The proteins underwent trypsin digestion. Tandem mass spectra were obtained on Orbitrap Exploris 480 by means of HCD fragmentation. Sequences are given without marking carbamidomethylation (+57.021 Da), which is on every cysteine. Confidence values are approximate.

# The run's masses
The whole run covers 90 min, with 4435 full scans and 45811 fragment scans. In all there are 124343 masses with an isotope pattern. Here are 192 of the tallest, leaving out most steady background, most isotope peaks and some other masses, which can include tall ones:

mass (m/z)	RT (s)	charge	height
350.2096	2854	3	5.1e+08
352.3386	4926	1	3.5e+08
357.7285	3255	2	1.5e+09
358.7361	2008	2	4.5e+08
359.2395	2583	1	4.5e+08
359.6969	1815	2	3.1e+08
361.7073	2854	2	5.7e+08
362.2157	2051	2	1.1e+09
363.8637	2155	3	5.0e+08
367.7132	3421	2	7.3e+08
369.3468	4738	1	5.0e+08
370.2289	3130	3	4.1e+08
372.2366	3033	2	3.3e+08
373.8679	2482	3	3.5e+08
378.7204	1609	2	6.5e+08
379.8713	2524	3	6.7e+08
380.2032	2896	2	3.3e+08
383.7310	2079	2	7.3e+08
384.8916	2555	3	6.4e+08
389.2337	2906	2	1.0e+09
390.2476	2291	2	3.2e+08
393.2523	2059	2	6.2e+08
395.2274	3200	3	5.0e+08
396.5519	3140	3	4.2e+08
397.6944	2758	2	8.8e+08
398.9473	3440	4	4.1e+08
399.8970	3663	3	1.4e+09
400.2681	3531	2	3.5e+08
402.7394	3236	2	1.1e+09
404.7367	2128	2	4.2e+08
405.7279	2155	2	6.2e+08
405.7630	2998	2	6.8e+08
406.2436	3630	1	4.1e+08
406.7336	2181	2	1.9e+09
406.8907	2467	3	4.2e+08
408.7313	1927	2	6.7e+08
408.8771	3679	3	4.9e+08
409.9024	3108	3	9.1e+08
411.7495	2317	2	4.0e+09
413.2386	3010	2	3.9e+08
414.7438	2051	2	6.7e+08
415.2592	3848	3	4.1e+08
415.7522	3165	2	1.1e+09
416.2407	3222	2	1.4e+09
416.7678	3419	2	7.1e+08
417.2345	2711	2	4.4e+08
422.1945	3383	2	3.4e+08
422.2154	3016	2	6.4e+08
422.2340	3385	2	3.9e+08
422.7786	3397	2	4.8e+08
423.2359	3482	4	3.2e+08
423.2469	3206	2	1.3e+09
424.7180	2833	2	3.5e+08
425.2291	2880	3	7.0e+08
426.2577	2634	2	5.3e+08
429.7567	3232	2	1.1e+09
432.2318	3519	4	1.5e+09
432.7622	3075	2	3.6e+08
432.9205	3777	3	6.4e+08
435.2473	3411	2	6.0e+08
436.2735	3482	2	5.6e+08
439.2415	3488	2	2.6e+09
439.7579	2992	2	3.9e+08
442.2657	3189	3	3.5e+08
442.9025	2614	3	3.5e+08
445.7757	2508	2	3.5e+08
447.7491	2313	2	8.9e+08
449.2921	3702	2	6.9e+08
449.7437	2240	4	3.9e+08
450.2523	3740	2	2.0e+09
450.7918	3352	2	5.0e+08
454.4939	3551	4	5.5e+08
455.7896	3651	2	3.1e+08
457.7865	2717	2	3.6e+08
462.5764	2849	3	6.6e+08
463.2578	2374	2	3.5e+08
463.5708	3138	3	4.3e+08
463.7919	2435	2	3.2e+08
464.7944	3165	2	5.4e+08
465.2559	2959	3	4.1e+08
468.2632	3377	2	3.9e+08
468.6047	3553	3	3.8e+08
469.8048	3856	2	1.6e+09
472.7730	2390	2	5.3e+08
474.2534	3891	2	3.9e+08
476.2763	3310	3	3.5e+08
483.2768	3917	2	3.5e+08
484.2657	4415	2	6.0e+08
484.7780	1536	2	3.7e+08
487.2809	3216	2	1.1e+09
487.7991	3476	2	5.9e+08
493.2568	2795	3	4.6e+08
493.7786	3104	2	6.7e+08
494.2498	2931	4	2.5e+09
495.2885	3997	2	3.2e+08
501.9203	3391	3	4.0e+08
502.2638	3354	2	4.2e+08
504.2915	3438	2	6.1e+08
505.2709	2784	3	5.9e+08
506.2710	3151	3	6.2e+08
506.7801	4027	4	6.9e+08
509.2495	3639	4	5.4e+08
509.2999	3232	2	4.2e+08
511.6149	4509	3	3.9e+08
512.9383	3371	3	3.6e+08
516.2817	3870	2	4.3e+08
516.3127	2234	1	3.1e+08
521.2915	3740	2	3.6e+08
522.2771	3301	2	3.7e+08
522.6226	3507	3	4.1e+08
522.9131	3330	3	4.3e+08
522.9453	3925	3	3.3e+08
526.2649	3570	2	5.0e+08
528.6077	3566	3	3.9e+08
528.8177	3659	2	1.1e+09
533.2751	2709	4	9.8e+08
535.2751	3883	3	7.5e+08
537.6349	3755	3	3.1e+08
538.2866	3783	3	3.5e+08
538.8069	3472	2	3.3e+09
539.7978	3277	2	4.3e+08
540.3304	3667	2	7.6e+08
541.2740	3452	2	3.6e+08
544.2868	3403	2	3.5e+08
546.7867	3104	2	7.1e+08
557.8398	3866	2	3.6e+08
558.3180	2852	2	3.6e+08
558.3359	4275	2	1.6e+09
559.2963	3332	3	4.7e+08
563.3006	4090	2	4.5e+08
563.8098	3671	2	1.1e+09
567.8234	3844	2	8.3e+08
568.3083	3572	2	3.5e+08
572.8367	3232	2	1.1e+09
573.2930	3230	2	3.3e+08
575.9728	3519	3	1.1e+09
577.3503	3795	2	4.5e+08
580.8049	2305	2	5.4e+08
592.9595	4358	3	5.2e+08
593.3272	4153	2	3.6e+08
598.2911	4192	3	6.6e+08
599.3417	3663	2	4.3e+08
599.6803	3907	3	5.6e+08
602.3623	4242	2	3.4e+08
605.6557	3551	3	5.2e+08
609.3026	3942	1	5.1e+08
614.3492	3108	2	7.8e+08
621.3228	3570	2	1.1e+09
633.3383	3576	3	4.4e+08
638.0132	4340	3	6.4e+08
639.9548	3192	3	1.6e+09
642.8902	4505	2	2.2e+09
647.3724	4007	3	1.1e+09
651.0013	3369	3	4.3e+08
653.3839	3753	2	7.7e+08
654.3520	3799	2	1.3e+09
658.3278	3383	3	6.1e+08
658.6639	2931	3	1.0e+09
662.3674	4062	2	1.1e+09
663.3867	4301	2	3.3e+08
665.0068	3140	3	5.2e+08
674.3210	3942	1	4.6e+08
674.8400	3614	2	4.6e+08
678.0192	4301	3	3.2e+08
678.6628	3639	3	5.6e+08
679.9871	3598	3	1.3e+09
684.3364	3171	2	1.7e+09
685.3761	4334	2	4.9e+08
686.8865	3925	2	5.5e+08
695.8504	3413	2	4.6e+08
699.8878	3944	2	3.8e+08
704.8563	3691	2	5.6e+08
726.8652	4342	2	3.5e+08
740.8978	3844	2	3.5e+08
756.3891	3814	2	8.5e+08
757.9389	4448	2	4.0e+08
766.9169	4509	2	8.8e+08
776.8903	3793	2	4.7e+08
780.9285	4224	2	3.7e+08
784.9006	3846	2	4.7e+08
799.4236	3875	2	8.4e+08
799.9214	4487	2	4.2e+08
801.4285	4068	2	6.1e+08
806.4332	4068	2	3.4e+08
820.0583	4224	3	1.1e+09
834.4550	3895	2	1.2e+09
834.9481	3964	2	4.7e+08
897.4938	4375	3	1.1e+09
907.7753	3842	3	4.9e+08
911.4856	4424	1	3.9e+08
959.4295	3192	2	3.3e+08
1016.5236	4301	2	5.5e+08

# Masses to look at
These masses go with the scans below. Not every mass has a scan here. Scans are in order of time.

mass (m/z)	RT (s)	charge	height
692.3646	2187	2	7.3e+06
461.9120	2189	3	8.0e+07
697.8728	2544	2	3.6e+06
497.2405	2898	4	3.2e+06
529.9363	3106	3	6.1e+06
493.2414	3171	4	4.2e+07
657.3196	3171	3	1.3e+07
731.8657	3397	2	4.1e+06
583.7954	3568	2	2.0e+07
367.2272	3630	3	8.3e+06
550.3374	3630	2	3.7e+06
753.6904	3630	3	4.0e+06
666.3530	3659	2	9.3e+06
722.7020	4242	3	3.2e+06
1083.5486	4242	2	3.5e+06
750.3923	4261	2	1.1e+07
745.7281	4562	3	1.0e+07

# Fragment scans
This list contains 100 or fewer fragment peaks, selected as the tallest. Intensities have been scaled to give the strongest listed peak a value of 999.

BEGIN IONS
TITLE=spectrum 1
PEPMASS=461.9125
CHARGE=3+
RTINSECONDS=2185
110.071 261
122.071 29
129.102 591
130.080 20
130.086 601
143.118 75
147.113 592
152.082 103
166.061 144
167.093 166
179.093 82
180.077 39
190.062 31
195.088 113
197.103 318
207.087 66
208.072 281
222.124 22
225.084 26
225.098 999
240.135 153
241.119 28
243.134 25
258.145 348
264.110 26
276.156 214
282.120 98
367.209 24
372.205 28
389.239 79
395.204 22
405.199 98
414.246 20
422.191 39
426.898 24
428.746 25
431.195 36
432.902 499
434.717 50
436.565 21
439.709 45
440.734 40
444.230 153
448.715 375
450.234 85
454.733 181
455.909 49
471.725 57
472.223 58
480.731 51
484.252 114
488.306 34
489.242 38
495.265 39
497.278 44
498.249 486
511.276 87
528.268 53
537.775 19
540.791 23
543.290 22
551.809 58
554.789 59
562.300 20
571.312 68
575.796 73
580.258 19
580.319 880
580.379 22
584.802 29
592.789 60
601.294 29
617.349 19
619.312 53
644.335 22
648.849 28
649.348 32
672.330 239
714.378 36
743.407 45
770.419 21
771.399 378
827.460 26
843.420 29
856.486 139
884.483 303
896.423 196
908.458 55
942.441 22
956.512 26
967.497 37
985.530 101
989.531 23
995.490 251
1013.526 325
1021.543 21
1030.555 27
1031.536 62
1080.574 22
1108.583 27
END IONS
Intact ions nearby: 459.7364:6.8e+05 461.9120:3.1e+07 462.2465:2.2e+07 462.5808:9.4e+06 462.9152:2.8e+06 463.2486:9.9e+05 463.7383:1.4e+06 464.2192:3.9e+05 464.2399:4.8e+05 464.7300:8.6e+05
Interpretation: SHGISREEVIEK (secure, 99%)
Fragment matches: {"110.07": "immonium H", "129.10": "y1-H2O+", "130.09": "y1-NH3+", "147.11": "y1+", "167.09": "HG-CO internal", "195.09": "HG internal", "197.10": "a2+", "207.09": "b2-H2O+", "225.10": "b2+", "243.13": "IE internal", "258.15": "y2-H2O+", "264.11": "b3-H2O+", "276.16": "y2+", "282.12": "b3+", "367.21": "a4+", "389.24": "y3+", "395.20": "b4+", "414.25": "GISR internal", "432.90": "y11+++", "439.71": "b8-H2O++", "448.72": "b8++", "455.91": "precursor-H2O+++", "488.31": "y4+", "489.24": "b9-H2O++", "495.27": "y8++", "498.25": "b9++", "543.29": "y9-NH3++", "551.81": "y9++", "554.79": "b10++", "571.31": "y10-H2O++", "580.32": "y10++", "617.35": "y5+", "619.31": "b11++", "648.85": "y11++", "649.35": "y11++ isotope", "884.48": "y7-H2O+", "896.42": "b8+", "967.50": "a9+", "989.53": "y8+", "995.49": "b9+", "1080.57": "a10+", "1108.58": "b10+"}

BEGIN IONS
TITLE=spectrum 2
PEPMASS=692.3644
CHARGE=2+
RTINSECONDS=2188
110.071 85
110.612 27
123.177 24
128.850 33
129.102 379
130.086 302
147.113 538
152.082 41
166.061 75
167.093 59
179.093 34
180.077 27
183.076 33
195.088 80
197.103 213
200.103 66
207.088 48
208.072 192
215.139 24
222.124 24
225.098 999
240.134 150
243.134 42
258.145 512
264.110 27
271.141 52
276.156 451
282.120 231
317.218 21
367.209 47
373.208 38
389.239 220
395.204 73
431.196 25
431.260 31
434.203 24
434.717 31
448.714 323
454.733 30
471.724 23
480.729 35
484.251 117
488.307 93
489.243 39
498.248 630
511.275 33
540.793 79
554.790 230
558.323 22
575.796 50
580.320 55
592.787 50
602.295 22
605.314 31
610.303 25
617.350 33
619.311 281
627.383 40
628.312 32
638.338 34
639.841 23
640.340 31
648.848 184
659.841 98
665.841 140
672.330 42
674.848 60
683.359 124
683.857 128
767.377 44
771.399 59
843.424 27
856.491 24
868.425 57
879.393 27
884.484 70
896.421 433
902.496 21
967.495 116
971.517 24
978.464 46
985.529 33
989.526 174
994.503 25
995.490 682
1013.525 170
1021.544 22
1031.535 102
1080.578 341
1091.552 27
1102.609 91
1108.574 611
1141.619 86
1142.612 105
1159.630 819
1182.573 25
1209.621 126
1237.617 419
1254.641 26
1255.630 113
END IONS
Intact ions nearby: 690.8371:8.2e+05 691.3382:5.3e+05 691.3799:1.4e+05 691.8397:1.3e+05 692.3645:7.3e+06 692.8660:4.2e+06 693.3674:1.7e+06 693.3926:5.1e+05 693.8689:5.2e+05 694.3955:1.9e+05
The same neutral mass as scan 1, in a different charge state and at about the same time. Recurring here: scan 1's y1+, y2+, y3+, y4+, y5+, y8+, y10++ and y11++.
Interpretation: SHGISREEVIEK (secure, 99%)
Fragment matches: {"110.07": "immonium H", "129.10": "y1-H2O+", "130.09": "y1-NH3+", "147.11": "y1+", "167.09": "HG-CO internal", "195.09": "HG internal", "197.10": "a2+", "207.09": "b2-H2O+", "215.14": "IE-CO internal", "225.10": "b2+", "243.13": "IE internal", "258.15": "y2-H2O+", "264.11": "b3-H2O+", "276.16": "y2+", "282.12": "b3+", "367.21": "a4+", "389.24": "y3+", "395.20": "b4+", "448.71": "b8++", "488.31": "y4+", "489.24": "b9-H2O++", "498.25": "b9++", "554.79": "b10++", "580.32": "y10++", "610.30": "b11-H2O++", "617.35": "y5+", "619.31": "b11++", "638.34": "b6+", "639.84": "y11-H2O++", "640.34": "y11-NH3++", "648.85": "y11++", "683.36": "precursor-H2O++", "683.86": "precursor-NH3++", "767.38": "b7+", "868.43": "a8+", "879.39": "b8-NH3+", "884.48": "y7-H2O+", "896.42": "b8+", "902.50": "y7+", "967.50": "a9+", "971.52": "y8-H2O+", "978.46": "b9-NH3+", "989.53": "y8+", "995.49": "b9+", "1080.58": "a10+", "1091.55": "b10-NH3+", "1102.61": "y9+", "1108.57": "b10+", "1141.62": "y10-H2O+", "1142.61": "y10-NH3+", "1159.63": "y10+", "1209.62": "a11+", "1237.62": "b11+"}

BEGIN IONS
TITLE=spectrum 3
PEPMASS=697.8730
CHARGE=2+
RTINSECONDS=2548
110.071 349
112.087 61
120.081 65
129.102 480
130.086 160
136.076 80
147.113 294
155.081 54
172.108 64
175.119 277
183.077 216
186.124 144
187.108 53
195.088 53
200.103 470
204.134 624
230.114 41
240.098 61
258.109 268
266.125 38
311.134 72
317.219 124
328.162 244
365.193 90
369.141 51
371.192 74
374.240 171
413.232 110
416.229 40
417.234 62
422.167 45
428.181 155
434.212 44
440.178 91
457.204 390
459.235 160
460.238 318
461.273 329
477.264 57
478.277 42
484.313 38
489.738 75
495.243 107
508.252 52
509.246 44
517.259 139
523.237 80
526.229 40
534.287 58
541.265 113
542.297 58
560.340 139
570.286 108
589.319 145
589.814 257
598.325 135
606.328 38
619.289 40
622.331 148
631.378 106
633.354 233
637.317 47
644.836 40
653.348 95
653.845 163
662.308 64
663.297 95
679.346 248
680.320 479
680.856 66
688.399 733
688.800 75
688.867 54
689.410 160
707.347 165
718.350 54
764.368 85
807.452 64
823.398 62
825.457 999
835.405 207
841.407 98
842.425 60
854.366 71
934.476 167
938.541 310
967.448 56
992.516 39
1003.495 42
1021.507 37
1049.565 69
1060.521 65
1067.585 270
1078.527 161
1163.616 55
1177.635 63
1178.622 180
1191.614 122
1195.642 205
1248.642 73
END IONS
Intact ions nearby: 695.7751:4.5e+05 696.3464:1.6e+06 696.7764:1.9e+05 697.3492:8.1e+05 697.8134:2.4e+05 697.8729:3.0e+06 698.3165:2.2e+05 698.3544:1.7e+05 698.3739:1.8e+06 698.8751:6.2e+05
Interpretation: AQQEIHGAVSGLGK (secure, 99%)
Fragment matches: {"110.07": "immonium H", "129.10": "y1-H2O+", "130.09": "y1-NH3+", "147.11": "y1+", "172.11": "a2+", "183.08": "b2-NH3+", "186.12": "y2-H2O+", "187.11": "y2-NH3+", "195.09": "HG internal", "200.10": "b2+", "204.13": "y2+", "230.11": "QE-CO internal", "240.10": "QE-H2O internal", "258.11": "QE internal", "266.13": "HGA internal", "311.13": "b3-NH3+", "317.22": "y3+", "328.16": "b3+", "365.19": "HGAV internal", "371.19": "QEI internal", "374.24": "y4+", "413.23": "y9++", "440.18": "b4-NH3+", "457.20": "b4+", "461.27": "y5+", "508.25": "QEIH internal", "542.30": "a5+", "560.34": "y6+", "570.29": "b5+", "589.32": "y12-H2O++", "589.81": "y12-NH3++", "598.33": "y12++", "631.38": "y7+", "653.35": "y13-H2O++", "653.85": "y13-NH3++", "688.40": "y8+", "688.87": "precursor-H2O++", "707.35": "b6+", "764.37": "b7+", "807.45": "y9-H2O+", "825.46": "y9+", "835.41": "b8+", "934.48": "b9+", "938.54": "y10+", "1003.50": "b10-H2O+", "1021.51": "b10+", "1049.57": "y11-H2O+", "1060.52": "b11-H2O+", "1067.59": "y11+", "1078.53": "b11+", "1163.62": "a12+", "1177.64": "y12-H2O+", "1178.62": "y12-NH3+", "1191.61": "b12+", "1195.64": "y12+", "1248.64": "b13+"}

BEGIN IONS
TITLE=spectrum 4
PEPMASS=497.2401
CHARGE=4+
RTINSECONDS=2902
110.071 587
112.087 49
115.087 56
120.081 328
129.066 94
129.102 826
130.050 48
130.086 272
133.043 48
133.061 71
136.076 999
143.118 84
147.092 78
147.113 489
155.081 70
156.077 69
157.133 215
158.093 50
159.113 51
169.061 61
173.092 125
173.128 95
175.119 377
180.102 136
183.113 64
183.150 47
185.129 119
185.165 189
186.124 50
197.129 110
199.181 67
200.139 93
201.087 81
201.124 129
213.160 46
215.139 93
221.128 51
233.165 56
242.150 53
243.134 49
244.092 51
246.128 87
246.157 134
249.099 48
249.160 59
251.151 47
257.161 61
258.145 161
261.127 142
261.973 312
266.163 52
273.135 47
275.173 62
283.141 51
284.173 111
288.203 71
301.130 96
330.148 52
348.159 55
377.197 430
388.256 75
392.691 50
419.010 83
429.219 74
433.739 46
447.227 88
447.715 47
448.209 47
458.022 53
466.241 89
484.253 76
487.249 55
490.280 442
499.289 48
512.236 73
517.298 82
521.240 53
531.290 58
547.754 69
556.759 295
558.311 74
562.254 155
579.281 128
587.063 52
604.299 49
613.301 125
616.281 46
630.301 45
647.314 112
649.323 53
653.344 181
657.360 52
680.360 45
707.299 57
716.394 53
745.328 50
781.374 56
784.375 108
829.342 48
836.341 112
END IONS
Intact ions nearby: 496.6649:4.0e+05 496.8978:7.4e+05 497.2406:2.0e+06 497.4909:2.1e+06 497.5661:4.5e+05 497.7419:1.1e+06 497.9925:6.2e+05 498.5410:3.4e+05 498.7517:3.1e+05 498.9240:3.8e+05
Interpretation: LM(ox)SVDQALAEQHYAEHK (secure, 99%)
Fragment matches: {"110.07": "immonium H", "129.10": "y1-H2O+", "130.09": "y1-NH3+", "136.08": "immonium Y", "147.11": "y1+", "197.13": "b2-CH4SO+", "261.13": "b2+", "266.16": "y2-H2O+", "284.17": "y2+", "330.15": "b3-H2O+", "348.16": "b3+", "392.69": "y6++", "429.22": "b4-H2O+", "447.23": "b4+", "447.72": "y7-H2O++", "448.21": "y7-NH3++", "466.24": "y4-H2O+", "484.25": "y4+", "512.24": "y8-H2O++", "521.24": "y8++", "547.75": "y9-H2O++", "556.76": "y9++", "562.25": "b5+", "604.30": "y10-H2O++", "613.30": "y10++", "647.31": "y5+", "784.38": "y6+"}

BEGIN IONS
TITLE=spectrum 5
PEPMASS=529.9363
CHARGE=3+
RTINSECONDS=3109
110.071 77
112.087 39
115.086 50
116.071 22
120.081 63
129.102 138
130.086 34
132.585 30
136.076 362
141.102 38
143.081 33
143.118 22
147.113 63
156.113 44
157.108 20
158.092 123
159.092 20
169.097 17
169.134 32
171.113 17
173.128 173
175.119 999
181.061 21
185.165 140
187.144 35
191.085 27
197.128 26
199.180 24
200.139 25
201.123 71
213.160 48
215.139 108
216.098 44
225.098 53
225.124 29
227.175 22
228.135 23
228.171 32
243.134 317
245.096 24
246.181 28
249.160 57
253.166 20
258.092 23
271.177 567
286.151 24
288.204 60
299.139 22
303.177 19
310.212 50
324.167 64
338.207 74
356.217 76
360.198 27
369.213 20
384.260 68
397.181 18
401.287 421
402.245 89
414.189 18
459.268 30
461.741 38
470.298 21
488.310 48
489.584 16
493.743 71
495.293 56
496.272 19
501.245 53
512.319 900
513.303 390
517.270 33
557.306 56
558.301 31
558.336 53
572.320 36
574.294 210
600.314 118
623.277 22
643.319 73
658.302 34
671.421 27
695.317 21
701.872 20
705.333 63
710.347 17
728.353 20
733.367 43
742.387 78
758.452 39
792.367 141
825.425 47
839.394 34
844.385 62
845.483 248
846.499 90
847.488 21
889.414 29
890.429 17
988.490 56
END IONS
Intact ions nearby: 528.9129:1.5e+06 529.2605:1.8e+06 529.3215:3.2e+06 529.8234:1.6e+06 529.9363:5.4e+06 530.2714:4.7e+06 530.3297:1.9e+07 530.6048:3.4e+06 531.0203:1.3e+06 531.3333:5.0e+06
Interpretation: YISHVPVSMGDVQR (secure, 99%)
Fragment matches: {"110.07": "immonium H", "112.09": "immonium R-NH3", "136.08": "immonium Y", "157.11": "y1-H2O+", "158.09": "y1-NH3+", "175.12": "y1+", "249.16": "a2+", "286.15": "y2-NH3+", "303.18": "y2+", "324.17": "SHV internal", "402.25": "y3+", "501.25": "b4+", "517.27": "y4+", "572.32": "a5+", "574.29": "y5+", "600.31": "b5+", "643.32": "b12++", "705.33": "y6+", "792.37": "y7+", "988.49": "y9+"}

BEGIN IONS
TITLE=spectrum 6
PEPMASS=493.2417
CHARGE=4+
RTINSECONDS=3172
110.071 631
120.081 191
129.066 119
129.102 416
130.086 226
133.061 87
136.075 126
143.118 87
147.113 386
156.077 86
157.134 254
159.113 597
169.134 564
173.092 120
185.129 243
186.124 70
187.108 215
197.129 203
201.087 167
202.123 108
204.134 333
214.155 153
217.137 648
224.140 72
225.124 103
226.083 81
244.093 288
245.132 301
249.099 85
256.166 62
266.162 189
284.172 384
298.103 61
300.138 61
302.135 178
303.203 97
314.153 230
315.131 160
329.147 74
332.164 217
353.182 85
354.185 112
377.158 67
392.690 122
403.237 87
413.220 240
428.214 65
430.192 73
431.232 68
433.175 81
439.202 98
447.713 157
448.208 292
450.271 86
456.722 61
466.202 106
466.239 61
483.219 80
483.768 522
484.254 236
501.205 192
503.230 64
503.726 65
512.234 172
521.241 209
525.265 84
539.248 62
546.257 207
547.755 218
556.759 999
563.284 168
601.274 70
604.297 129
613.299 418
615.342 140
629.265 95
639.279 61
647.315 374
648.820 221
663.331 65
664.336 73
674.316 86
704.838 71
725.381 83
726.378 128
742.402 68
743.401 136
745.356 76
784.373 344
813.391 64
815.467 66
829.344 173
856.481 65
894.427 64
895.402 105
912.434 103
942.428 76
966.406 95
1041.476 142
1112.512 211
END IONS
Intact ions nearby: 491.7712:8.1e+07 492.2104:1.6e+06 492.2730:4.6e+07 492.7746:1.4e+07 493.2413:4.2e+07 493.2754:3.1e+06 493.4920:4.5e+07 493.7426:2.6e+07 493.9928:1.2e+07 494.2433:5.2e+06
Compared with scan 4, the neutral mass is about 15.99 Da lighter. Recurring here: scan 4's y2+, y4+, y5+, y6+, y6++, y8++, y9++ and y10++. Moved by the same mass: that scan's b2+ to 245.13, b3+ to 332.16, b4+ to 431.23, b5+ to 546.26.
Interpretation: LMSVDQALAEQHYAEHK (secure, 99%)
Fragment matches: {"110.07": "immonium H", "129.10": "y1-H2O+", "130.09": "y1-NH3+", "136.08": "immonium Y", "147.11": "y1+", "157.13": "AL-CO internal", "159.11": "SV-CO internal", "173.09": "AE-CO internal", "185.13": "AL internal", "187.11": "SV internal", "201.09": "AE internal", "217.14": "a2+", "244.09": "DQ internal", "245.13": "b2+", "256.17": "ALA internal", "266.16": "y2-H2O+", "284.17": "y2+", "302.14": "SVD internal", "314.15": "b3-H2O+", "315.13": "DQA internal", "329.15": "AEQ internal", "332.16": "b3+", "392.69": "y6++", "403.24": "a4+", "428.21": "DQAL internal", "430.19": "SVDQ internal", "431.23": "b4+", "433.18": "MSVD internal", "447.71": "y7-H2O++", "448.21": "y7-NH3++", "456.72": "y7++", "466.20": "AEQH internal", "466.24": "y4-H2O+", "484.25": "y4+", "512.23": "y8-H2O++", "521.24": "y8++", "546.26": "b5+", "547.76": "y9-H2O++", "556.76": "y9++", "604.30": "y10-H2O++", "613.30": "y10++", "647.32": "y5+", "648.82": "y11++", "674.32": "b6+", "745.36": "b7+", "784.37": "y6+", "894.43": "y7-H2O+", "895.40": "y7-NH3+", "912.43": "y7+", "1041.48": "y8+", "1112.51": "y9+"}

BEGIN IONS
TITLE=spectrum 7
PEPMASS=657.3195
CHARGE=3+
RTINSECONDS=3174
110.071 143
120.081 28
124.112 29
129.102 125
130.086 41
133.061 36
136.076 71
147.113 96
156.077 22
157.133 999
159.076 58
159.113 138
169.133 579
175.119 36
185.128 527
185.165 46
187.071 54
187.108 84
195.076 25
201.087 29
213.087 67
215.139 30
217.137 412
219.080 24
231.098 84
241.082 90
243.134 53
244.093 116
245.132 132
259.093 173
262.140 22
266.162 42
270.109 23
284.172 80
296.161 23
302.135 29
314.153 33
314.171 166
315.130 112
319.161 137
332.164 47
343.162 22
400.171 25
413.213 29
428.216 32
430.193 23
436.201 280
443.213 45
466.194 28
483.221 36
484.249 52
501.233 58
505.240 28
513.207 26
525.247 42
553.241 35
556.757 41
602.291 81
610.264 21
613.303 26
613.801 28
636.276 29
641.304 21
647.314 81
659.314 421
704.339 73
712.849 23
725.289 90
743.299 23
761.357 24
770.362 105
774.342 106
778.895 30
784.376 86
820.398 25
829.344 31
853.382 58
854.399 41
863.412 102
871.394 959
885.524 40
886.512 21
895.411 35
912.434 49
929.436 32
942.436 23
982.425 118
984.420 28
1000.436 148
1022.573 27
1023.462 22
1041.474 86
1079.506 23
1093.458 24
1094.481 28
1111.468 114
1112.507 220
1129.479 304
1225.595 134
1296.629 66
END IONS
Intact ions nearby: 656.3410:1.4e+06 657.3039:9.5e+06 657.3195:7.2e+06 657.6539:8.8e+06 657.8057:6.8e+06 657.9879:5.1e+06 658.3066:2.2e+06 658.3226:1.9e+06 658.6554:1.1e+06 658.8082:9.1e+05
Same neutral mass as scan 6, at another charge and at about the same time. Shared peaks include scan 6's y4+, y5+, y6+, y7+, y8+, y9+, y9++ and y10++.
Interpretation: LMSVDQALAEQHYAEHK (secure, 99%)
Fragment matches: {"110.07": "immonium H", "129.10": "y1-H2O+", "130.09": "y1-NH3+", "136.08": "immonium Y", "147.11": "y1+", "217.14": "a2+", "245.13": "b2+", "266.16": "y2-H2O+", "284.17": "y2+", "302.14": "SVD internal", "314.15": "b3-H2O+", "315.13": "DQA internal", "332.16": "b3+", "343.16": "VDQ internal", "413.21": "y3+", "428.22": "DQAL internal", "430.19": "SVDQ internal", "484.25": "y4+", "556.76": "y9++", "613.30": "y10++", "613.80": "y10++ isotope", "647.31": "y5+", "704.34": "y12-NH3++", "712.85": "y12++", "761.36": "y13-H2O++", "770.36": "y13++", "784.38": "y6+", "854.40": "y15-H2O++", "863.41": "y15++", "895.41": "y7-NH3+", "912.43": "y7+", "1023.46": "y8-H2O+", "1041.47": "y8+", "1112.51": "y9+", "1225.60": "y10+", "1296.63": "y11+"}
Another precursor seems to contribute: AIEEPDGPWGDK, charge 2, m/z 657.30; its peaks: b2+ 185.13, y2+ 262.14, b3+ 314.17, y3+ 319.16, b4+ 443.21, y4+ 505.24, y5+ 602.29, y6+ 659.31, y7+ 774.34, y8+ 871.39, y9+ 1000.44, y10+ 1129.48

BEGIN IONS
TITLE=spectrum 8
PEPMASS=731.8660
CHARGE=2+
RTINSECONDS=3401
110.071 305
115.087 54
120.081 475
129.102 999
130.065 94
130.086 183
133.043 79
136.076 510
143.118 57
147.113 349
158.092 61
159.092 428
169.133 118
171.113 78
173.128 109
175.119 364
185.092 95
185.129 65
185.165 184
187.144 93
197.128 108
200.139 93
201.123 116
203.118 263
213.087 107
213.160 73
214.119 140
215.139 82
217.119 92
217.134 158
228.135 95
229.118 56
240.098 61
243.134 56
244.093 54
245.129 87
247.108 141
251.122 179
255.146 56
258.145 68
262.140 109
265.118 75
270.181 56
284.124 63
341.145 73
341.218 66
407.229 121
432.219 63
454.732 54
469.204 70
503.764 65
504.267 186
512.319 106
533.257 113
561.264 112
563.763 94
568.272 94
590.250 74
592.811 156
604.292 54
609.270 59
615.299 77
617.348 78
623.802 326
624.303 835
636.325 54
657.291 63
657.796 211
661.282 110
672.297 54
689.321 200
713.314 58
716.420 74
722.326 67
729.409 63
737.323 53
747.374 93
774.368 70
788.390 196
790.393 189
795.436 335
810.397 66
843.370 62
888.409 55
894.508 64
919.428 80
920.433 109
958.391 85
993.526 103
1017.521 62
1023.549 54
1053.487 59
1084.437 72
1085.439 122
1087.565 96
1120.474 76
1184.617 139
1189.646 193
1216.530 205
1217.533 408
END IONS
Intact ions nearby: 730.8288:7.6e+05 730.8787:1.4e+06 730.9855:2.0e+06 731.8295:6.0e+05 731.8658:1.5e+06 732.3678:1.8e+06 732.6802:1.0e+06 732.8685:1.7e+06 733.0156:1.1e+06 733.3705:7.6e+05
Interpretation: FMPDQQVIEVEK (probable, 90%)
Fragment matches: {"120.08": "immonium F", "129.10": "y1-H2O+", "130.09": "y1-NH3+", "147.11": "y1+", "251.12": "a2+", "258.15": "y2-H2O+", "504.27": "y4+", "592.81": "y10++", "617.35": "y5+", "716.42": "y6+", "1087.57": "y9+", "1184.62": "y10+"}

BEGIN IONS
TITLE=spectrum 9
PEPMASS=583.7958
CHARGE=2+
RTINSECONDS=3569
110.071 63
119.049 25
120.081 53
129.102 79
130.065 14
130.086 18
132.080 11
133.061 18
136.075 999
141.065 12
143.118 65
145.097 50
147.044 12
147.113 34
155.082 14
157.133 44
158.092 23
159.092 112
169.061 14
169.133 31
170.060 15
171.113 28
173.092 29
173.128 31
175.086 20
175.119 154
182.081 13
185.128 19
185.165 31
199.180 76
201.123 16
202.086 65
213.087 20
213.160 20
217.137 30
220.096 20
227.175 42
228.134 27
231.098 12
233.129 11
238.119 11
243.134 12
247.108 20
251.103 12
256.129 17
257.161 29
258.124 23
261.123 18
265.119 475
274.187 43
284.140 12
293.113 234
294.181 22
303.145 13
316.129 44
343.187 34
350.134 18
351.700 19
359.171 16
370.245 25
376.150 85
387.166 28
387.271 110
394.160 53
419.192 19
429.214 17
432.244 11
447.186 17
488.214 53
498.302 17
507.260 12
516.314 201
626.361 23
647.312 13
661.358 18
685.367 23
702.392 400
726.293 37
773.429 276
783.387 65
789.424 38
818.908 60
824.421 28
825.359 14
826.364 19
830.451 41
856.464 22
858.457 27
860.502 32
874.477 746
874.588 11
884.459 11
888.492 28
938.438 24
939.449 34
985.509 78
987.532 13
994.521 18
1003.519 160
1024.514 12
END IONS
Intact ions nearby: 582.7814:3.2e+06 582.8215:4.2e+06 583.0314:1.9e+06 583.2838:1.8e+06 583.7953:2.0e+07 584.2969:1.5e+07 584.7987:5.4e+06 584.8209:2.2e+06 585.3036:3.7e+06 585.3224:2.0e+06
Interpretation: YETAWEIVR (secure, 99%)
Fragment matches: {"136.08": "immonium Y", "145.10": "TA-CO internal", "155.08": "TA-H2O internal", "158.09": "y1-NH3+", "159.09": "immonium W", "173.09": "TA internal", "175.12": "y1+", "185.17": "IV-CO internal", "213.09": "ET-H2O internal", "213.16": "IV internal", "231.10": "ET internal", "243.13": "EI internal", "257.16": "y2-NH3+", "258.12": "AW internal", "265.12": "a2+", "274.19": "y2+", "293.11": "b2+", "316.13": "WE internal", "343.19": "y5-NH3++", "351.70": "y5++", "359.17": "TAW internal", "370.25": "y3-NH3+", "376.15": "b3-H2O+", "387.17": "AWE internal", "387.27": "y3+", "394.16": "b3+", "429.21": "WEI internal", "447.19": "b4-H2O+", "488.21": "ETAW internal", "498.30": "y4-H2O+", "516.31": "y4+", "685.37": "y5-NH3+", "702.39": "y5+", "773.43": "y6+", "856.46": "y7-H2O+", "874.48": "y7+", "985.51": "y8-H2O+", "1003.52": "y8+"}

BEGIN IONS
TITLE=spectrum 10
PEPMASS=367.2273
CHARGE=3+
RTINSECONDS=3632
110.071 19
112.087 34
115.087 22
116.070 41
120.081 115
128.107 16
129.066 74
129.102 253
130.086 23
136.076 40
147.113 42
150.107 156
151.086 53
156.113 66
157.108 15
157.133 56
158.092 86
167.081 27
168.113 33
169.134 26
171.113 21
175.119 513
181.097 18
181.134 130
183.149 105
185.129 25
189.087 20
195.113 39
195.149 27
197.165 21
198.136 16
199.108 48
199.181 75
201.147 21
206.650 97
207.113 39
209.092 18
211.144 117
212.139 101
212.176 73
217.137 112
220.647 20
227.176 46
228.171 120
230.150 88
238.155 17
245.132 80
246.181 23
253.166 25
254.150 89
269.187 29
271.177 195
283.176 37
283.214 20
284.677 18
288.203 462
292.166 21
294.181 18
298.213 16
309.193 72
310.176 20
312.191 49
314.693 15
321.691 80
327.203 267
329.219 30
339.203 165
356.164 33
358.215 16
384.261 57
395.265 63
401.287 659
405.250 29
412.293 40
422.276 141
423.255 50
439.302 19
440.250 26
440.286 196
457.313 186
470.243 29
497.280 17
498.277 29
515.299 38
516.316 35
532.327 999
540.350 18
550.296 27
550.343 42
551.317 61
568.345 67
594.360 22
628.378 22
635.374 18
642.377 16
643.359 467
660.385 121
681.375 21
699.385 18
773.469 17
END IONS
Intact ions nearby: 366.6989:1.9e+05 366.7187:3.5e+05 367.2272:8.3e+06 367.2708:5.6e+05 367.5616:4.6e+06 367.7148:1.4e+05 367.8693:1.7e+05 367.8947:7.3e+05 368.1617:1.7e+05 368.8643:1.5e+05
Interpretation: KTPLQMLLR (secure, 99%)
Fragment matches: {"112.09": "immonium R-NH3", "157.11": "y1-H2O+", "158.09": "y1-NH3+", "171.11": "TP-CO internal", "175.12": "y1+", "181.10": "TP-H2O internal", "183.15": "PL-CO internal", "199.11": "TP internal", "199.18": "LL-CO internal", "201.15": "y3++", "211.14": "PL internal", "212.14": "b2-H2O+", "217.14": "ML-CO internal", "220.65": "b4++", "227.18": "LL internal", "230.15": "b2+", "245.13": "ML internal", "271.18": "y2-NH3+", "284.68": "b5++", "288.20": "y2+", "294.18": "TPL-H2O internal", "309.19": "b3-H2O+", "310.18": "b3-NH3+", "312.19": "TPL internal", "327.20": "b3+", "339.20": "PLQ internal", "358.22": "MLL internal", "384.26": "y3-NH3+", "401.29": "y3+", "412.29": "a4+", "422.28": "b4-H2O+", "440.25": "TPLQ internal", "440.29": "b4+", "470.24": "PLQM internal", "515.30": "y4-NH3+", "532.33": "y4+", "540.35": "a5+", "551.32": "b5-NH3+", "568.35": "b5+", "643.36": "y5-NH3+", "660.39": "y5+", "681.38": "b6-H2O+", "699.39": "b6+", "773.47": "y6+"}

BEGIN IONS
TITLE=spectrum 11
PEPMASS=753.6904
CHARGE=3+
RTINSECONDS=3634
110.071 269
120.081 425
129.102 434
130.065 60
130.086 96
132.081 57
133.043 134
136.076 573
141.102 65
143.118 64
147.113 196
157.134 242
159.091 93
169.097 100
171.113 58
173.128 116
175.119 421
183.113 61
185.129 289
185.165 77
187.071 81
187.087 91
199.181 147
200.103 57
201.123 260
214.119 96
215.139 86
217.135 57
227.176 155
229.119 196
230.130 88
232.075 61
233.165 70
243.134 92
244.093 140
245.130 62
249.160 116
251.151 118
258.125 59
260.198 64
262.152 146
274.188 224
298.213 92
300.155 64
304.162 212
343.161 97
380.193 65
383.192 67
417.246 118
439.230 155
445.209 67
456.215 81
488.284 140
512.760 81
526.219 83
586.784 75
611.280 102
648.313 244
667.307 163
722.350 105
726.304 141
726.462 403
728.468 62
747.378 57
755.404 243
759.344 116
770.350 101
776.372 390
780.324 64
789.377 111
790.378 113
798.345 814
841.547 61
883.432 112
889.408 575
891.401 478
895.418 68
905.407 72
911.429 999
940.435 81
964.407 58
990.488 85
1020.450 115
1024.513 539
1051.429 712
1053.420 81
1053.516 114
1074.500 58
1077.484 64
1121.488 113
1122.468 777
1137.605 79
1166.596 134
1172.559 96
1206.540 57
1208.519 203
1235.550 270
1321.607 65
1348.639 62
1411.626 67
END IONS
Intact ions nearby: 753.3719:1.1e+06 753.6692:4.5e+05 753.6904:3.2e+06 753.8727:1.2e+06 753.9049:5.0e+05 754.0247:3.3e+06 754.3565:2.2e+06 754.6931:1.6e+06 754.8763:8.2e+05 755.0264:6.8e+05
Interpretation: LHEETGMILLACDQCAIER (secure, 99%)
Fragment matches: {"110.07": "immonium H", "133.04": "immonium C(cam)", "175.12": "y1+", "199.18": "IL-CO internal", "215.14": "IE-CO internal", "217.14": "MI-CO internal", "227.18": "IL internal", "232.08": "AC internal", "243.13": "IE internal", "244.09": "DQ internal", "245.13": "MI internal", "251.15": "b2+", "304.16": "y2+", "380.19": "b3+", "417.25": "y3+", "456.22": "b8++", "488.28": "y4+", "512.76": "b9++", "526.22": "y8++", "648.31": "y5+", "667.31": "b6+", "759.34": "y6-NH3+", "770.35": "a7+", "776.37": "y6+", "798.35": "b7+", "883.43": "a8+", "891.40": "y7+", "911.43": "b8+", "940.44": "y16++", "1024.51": "b9+", "1051.43": "y8+", "1122.47": "y9+", "1137.61": "b10+", "1235.55": "y10+", "1348.64": "y11+"}
Another precursor seems to contribute: ALLSTMPEEEVMR, charge 2, m/z 753.37; its peaks: b2+ 185.13, b3+ 298.21, y7+ 889.41, y8+ 1020.45, y11+ 1321.61

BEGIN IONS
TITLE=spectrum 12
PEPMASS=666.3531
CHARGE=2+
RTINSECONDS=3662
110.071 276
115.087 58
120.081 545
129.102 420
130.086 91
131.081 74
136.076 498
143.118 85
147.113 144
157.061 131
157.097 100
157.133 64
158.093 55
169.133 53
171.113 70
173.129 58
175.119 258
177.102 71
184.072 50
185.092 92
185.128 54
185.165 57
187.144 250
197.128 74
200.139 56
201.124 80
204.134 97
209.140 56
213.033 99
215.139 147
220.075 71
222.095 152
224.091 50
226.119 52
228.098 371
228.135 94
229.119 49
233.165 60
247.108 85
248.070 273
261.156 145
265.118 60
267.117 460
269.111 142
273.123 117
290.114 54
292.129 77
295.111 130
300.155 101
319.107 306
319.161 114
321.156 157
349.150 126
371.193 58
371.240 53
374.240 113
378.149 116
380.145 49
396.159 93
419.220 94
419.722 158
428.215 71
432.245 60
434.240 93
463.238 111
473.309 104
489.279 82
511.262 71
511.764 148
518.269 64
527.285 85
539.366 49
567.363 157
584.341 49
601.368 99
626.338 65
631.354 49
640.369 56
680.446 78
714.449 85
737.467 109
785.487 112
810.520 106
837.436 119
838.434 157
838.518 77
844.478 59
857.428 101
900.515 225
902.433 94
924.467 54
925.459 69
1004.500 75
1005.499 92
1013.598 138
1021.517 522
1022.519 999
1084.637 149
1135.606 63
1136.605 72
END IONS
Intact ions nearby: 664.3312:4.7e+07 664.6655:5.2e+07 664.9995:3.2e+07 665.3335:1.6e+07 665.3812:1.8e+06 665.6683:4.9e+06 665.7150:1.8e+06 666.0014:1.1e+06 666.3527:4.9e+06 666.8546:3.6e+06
Interpretation: SCALDAIQVLNK (secure, 99%)
Fragment matches: {"129.10": "y1-H2O+", "130.09": "y1-NH3+", "147.11": "y1+", "220.08": "a2+", "248.07": "b2+", "261.16": "y2+", "319.11": "b3+", "374.24": "y3+", "473.31": "y4+", "584.34": "y5-NH3+", "601.37": "y5+", "714.45": "y6+", "785.49": "y7+", "900.52": "y8+", "1013.60": "y9+", "1084.64": "y10+"}

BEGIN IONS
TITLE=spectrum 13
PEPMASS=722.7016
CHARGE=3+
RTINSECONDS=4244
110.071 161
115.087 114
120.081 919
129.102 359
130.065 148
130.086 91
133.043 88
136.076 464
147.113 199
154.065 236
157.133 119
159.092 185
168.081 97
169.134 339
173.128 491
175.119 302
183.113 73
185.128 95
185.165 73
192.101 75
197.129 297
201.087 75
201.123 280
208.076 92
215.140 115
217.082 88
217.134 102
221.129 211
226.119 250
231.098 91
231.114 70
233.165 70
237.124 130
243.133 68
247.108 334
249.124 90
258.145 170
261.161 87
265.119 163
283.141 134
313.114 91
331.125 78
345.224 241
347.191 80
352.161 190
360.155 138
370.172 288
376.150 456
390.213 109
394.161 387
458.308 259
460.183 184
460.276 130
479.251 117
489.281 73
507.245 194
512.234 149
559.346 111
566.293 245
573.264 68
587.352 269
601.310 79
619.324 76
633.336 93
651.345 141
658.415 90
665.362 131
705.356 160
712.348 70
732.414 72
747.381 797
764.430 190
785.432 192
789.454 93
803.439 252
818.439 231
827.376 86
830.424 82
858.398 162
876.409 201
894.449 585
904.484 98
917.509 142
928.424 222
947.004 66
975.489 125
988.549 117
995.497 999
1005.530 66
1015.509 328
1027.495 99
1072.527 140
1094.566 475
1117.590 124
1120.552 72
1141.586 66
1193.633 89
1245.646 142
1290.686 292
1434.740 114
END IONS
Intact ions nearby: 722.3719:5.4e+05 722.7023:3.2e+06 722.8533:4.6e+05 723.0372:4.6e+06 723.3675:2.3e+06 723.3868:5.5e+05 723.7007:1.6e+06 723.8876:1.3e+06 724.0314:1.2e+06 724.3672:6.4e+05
Interpretation: YTEIPQGSPVVTFCELGIR (secure, 99%)
Fragment matches: {"120.08": "immonium F", "133.04": "immonium C(cam)", "136.08": "immonium Y", "169.13": "PV-CO internal", "175.12": "y1+", "197.13": "PV internal", "215.14": "EI-CO internal", "221.13": "TF-CO internal", "226.12": "PQ internal", "231.10": "TE internal", "231.11": "TF-H2O internal", "237.12": "a2+", "243.13": "EI internal", "247.11": "b2-H2O+", "249.12": "TF internal", "265.12": "b2+", "283.14": "PQG internal", "345.22": "y3+", "370.17": "PQGS internal", "376.15": "b3-H2O+", "394.16": "b3+", "458.31": "y4+", "460.18": "CELG internal", "479.25": "a4+", "507.25": "b4+", "566.29": "PQGSPV internal", "587.35": "y5+", "747.38": "y6+", "830.42": "y15++", "858.40": "b8-H2O+", "876.41": "b8+", "894.45": "y7+", "995.50": "y8+", "1072.53": "b10+", "1094.57": "y9+", "1193.63": "y10+", "1290.69": "y11+", "1434.74": "y13+"}
Another precursor seems to contribute: SLGAEAVLSEVWGK, charge 2, m/z 723.39; its peaks: y1+ 147.11, b2+ 201.12, b3+ 258.15, y3+ 390.21, y4+ 489.28, y6+ 705.36, y7+ 818.44, y8+ 917.51, y9+ 988.55, y10+ 1117.59, y12+ 1245.65

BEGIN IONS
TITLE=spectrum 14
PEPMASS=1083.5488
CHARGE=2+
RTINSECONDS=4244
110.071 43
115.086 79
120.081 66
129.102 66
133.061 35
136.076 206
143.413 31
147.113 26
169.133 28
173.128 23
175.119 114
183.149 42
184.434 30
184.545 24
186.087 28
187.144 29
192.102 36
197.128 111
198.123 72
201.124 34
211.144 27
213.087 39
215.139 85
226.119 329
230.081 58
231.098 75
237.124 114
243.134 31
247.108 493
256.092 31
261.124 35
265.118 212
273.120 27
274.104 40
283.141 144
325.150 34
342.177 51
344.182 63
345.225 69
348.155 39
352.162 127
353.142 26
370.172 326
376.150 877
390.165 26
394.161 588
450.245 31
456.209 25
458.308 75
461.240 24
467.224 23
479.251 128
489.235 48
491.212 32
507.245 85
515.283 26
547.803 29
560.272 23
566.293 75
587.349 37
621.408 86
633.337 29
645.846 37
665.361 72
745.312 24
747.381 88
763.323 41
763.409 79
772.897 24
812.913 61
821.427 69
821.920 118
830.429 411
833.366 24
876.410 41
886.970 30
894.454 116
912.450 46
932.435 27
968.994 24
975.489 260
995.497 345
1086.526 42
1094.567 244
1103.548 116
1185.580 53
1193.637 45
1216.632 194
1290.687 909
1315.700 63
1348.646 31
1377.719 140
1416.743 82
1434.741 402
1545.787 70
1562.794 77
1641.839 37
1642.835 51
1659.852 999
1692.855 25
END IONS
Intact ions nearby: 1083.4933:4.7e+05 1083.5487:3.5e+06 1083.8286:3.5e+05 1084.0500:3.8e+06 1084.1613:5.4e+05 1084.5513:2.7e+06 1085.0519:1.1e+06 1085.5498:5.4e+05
The same neutral mass as scan 13, in a different charge state and at about the same time. The peaks in common include that scan's y6+, y7+, y8+, y9+, y10+, y11+, y13+ and y15++.
Interpretation: YTEIPQGSPVVTFCELGIR (secure, 99%)
Fragment matches: {"120.08": "immonium F", "136.08": "immonium Y", "169.13": "PV-CO internal", "173.13": "VT-CO internal", "175.12": "y1+", "183.15": "IP-CO internal", "186.09": "QG internal", "197.13": "PV internal", "198.12": "PQ-CO internal", "201.12": "VT internal", "211.14": "IP internal", "213.09": "TE-H2O internal", "215.14": "EI-CO internal", "226.12": "PQ internal", "231.10": "TE internal", "237.12": "a2+", "243.13": "EI internal", "247.11": "b2-H2O+", "265.12": "b2+", "273.12": "QGS internal", "283.14": "PQG internal", "344.18": "TEI internal", "345.23": "y3+", "370.17": "PQGS internal", "376.15": "b3-H2O+", "394.16": "b3+", "458.31": "y4+", "467.22": "PQGSP internal", "479.25": "a4+", "489.24": "b4-H2O+", "507.25": "b4+", "566.29": "PQGSPV internal", "587.35": "y5+", "645.85": "y11++", "747.38": "y6+", "772.90": "y14-H2O++", "821.43": "y15-H2O++", "821.92": "y15-NH3++", "830.43": "y15++", "876.41": "b8+", "886.97": "y16++", "894.45": "y7+", "995.50": "y8+", "1094.57": "y9+", "1193.64": "y10+", "1290.69": "y11+", "1377.72": "y12+", "1434.74": "y13+", "1562.79": "y14+", "1641.84": "y15-H2O+", "1642.84": "y15-NH3+", "1659.85": "y15+"}

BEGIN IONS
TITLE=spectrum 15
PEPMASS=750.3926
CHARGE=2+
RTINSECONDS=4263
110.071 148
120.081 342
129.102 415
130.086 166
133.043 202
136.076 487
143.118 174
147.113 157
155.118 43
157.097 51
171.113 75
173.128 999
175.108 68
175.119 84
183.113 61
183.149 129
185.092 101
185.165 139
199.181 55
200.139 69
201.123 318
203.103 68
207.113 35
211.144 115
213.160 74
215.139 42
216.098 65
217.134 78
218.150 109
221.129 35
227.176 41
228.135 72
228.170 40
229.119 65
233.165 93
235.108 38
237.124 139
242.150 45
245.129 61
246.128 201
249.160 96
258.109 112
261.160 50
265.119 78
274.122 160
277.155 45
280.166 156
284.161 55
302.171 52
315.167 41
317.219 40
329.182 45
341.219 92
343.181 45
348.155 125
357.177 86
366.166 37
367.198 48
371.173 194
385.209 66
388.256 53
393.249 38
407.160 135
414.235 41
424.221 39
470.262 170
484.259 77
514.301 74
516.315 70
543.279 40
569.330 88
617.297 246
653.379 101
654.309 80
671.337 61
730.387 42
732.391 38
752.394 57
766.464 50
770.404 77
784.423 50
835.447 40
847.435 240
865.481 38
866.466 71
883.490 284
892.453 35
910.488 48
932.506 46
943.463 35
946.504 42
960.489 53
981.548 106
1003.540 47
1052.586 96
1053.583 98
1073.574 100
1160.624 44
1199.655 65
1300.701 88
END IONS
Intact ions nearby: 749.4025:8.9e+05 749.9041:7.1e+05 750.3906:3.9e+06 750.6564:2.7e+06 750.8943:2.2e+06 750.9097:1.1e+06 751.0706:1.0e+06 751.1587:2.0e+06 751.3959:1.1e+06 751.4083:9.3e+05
Interpretation: VIQEVSNLPLCLD (probable, 90%)
Fragment matches: {"133.04": "immonium C(cam)", "185.17": "a2+", "213.16": "b2+", "229.12": "y2-H2O+", "341.22": "b3+", "407.16": "y3+", "470.26": "b4+", "569.33": "b5+", "617.30": "y5+", "730.39": "y6+", "752.39": "b7-H2O+", "770.40": "b7+", "865.48": "b8-H2O+", "866.47": "b8-NH3+", "883.49": "b8+"}

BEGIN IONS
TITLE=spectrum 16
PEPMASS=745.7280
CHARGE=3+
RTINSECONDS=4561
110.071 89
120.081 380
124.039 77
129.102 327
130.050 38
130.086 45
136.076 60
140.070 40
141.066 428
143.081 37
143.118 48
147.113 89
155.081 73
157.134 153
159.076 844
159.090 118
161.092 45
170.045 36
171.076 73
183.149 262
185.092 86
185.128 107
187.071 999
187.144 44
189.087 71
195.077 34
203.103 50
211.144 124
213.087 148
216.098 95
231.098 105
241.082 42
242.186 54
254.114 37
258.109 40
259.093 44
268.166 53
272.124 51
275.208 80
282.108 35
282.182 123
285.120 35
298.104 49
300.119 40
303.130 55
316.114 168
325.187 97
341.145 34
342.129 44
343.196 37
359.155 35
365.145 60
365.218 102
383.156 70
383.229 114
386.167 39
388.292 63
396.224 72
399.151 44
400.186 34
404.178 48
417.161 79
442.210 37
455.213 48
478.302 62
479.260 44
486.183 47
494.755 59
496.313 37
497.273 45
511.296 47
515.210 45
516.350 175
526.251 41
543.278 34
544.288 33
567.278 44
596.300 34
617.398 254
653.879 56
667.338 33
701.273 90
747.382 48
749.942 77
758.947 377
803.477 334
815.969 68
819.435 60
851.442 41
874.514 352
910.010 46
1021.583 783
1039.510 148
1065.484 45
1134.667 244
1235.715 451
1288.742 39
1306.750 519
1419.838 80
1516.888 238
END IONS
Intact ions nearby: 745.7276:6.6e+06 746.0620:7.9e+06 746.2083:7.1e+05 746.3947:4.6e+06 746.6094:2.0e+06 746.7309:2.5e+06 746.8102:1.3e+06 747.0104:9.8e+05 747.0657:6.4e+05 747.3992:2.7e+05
Interpretation: GEETSTNPIATIFAWTGALKK (secure, 99%)
Fragment matches: {"120.08": "immonium F", "129.10": "y1-H2O+", "130.09": "y1-NH3+", "147.11": "y1+", "157.13": "IA-CO internal", "159.08": "a2+", "159.09": "immonium W", "161.09": "TS-CO internal", "171.08": "TS-H2O internal", "183.15": "PI-CO internal", "185.13": "IA internal", "187.07": "b2+", "189.09": "TS internal", "203.10": "ET-CO internal", "211.14": "PI internal", "213.09": "ET-H2O internal", "216.10": "TN internal", "231.10": "ET internal", "241.08": "EE-H2O internal", "242.19": "LK internal", "259.09": "EE internal", "275.21": "y2+", "282.18": "PIA internal", "285.12": "STN-H2O internal", "298.10": "b3-H2O+", "303.13": "STN internal", "316.11": "b3+", "325.19": "NPI internal", "343.20": "TGAL internal", "383.23": "PIAT internal", "388.29": "y3+", "396.22": "NPIA internal", "399.15": "b4-H2O+", "400.19": "STNP internal", "404.18": "TSTN internal", "417.16": "b4+", "486.18": "b5-H2O+", "496.31": "PIATI internal", "511.30": "y9++", "516.35": "y5+", "617.40": "y6+", "653.88": "y12++", "701.27": "b7-H2O+", "749.94": "y14-H2O++", "758.95": "y14++", "803.48": "y7+", "815.97": "y15++", "874.51": "y8+", "910.01": "y17++", "1021.58": "y9+", "1134.67": "y10+", "1235.72": "y11+", "1288.74": "y12-H2O+", "1306.75": "y12+", "1419.84": "y13+", "1516.89": "y14+"}

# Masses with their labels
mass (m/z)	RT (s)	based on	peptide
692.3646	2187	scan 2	SHGISREEVIEK
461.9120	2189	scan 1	SHGISREEVIEK
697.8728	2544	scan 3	AQQEIHGAVSGLGK
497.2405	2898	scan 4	LM(ox)SVDQALAEQHYAEHK
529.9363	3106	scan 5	YISHVPVSMGDVQR
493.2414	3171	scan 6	LMSVDQALAEQHYAEHK
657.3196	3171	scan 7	LMSVDQALAEQHYAEHK
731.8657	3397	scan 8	FMPDQQVIEVEK
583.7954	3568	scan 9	YETAWEIVR
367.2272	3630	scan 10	KTPLQMLLR
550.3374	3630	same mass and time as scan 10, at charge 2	KTPLQMLLR
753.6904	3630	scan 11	LHEETGMILLACDQCAIER
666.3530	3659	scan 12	SCALDAIQVLNK
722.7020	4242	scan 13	YTEIPQGSPVVTFCELGIR
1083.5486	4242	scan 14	YTEIPQGSPVVTFCELGIR
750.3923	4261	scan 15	VIQEVSNLPLCLD
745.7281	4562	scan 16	GEETSTNPIATIFAWTGALKK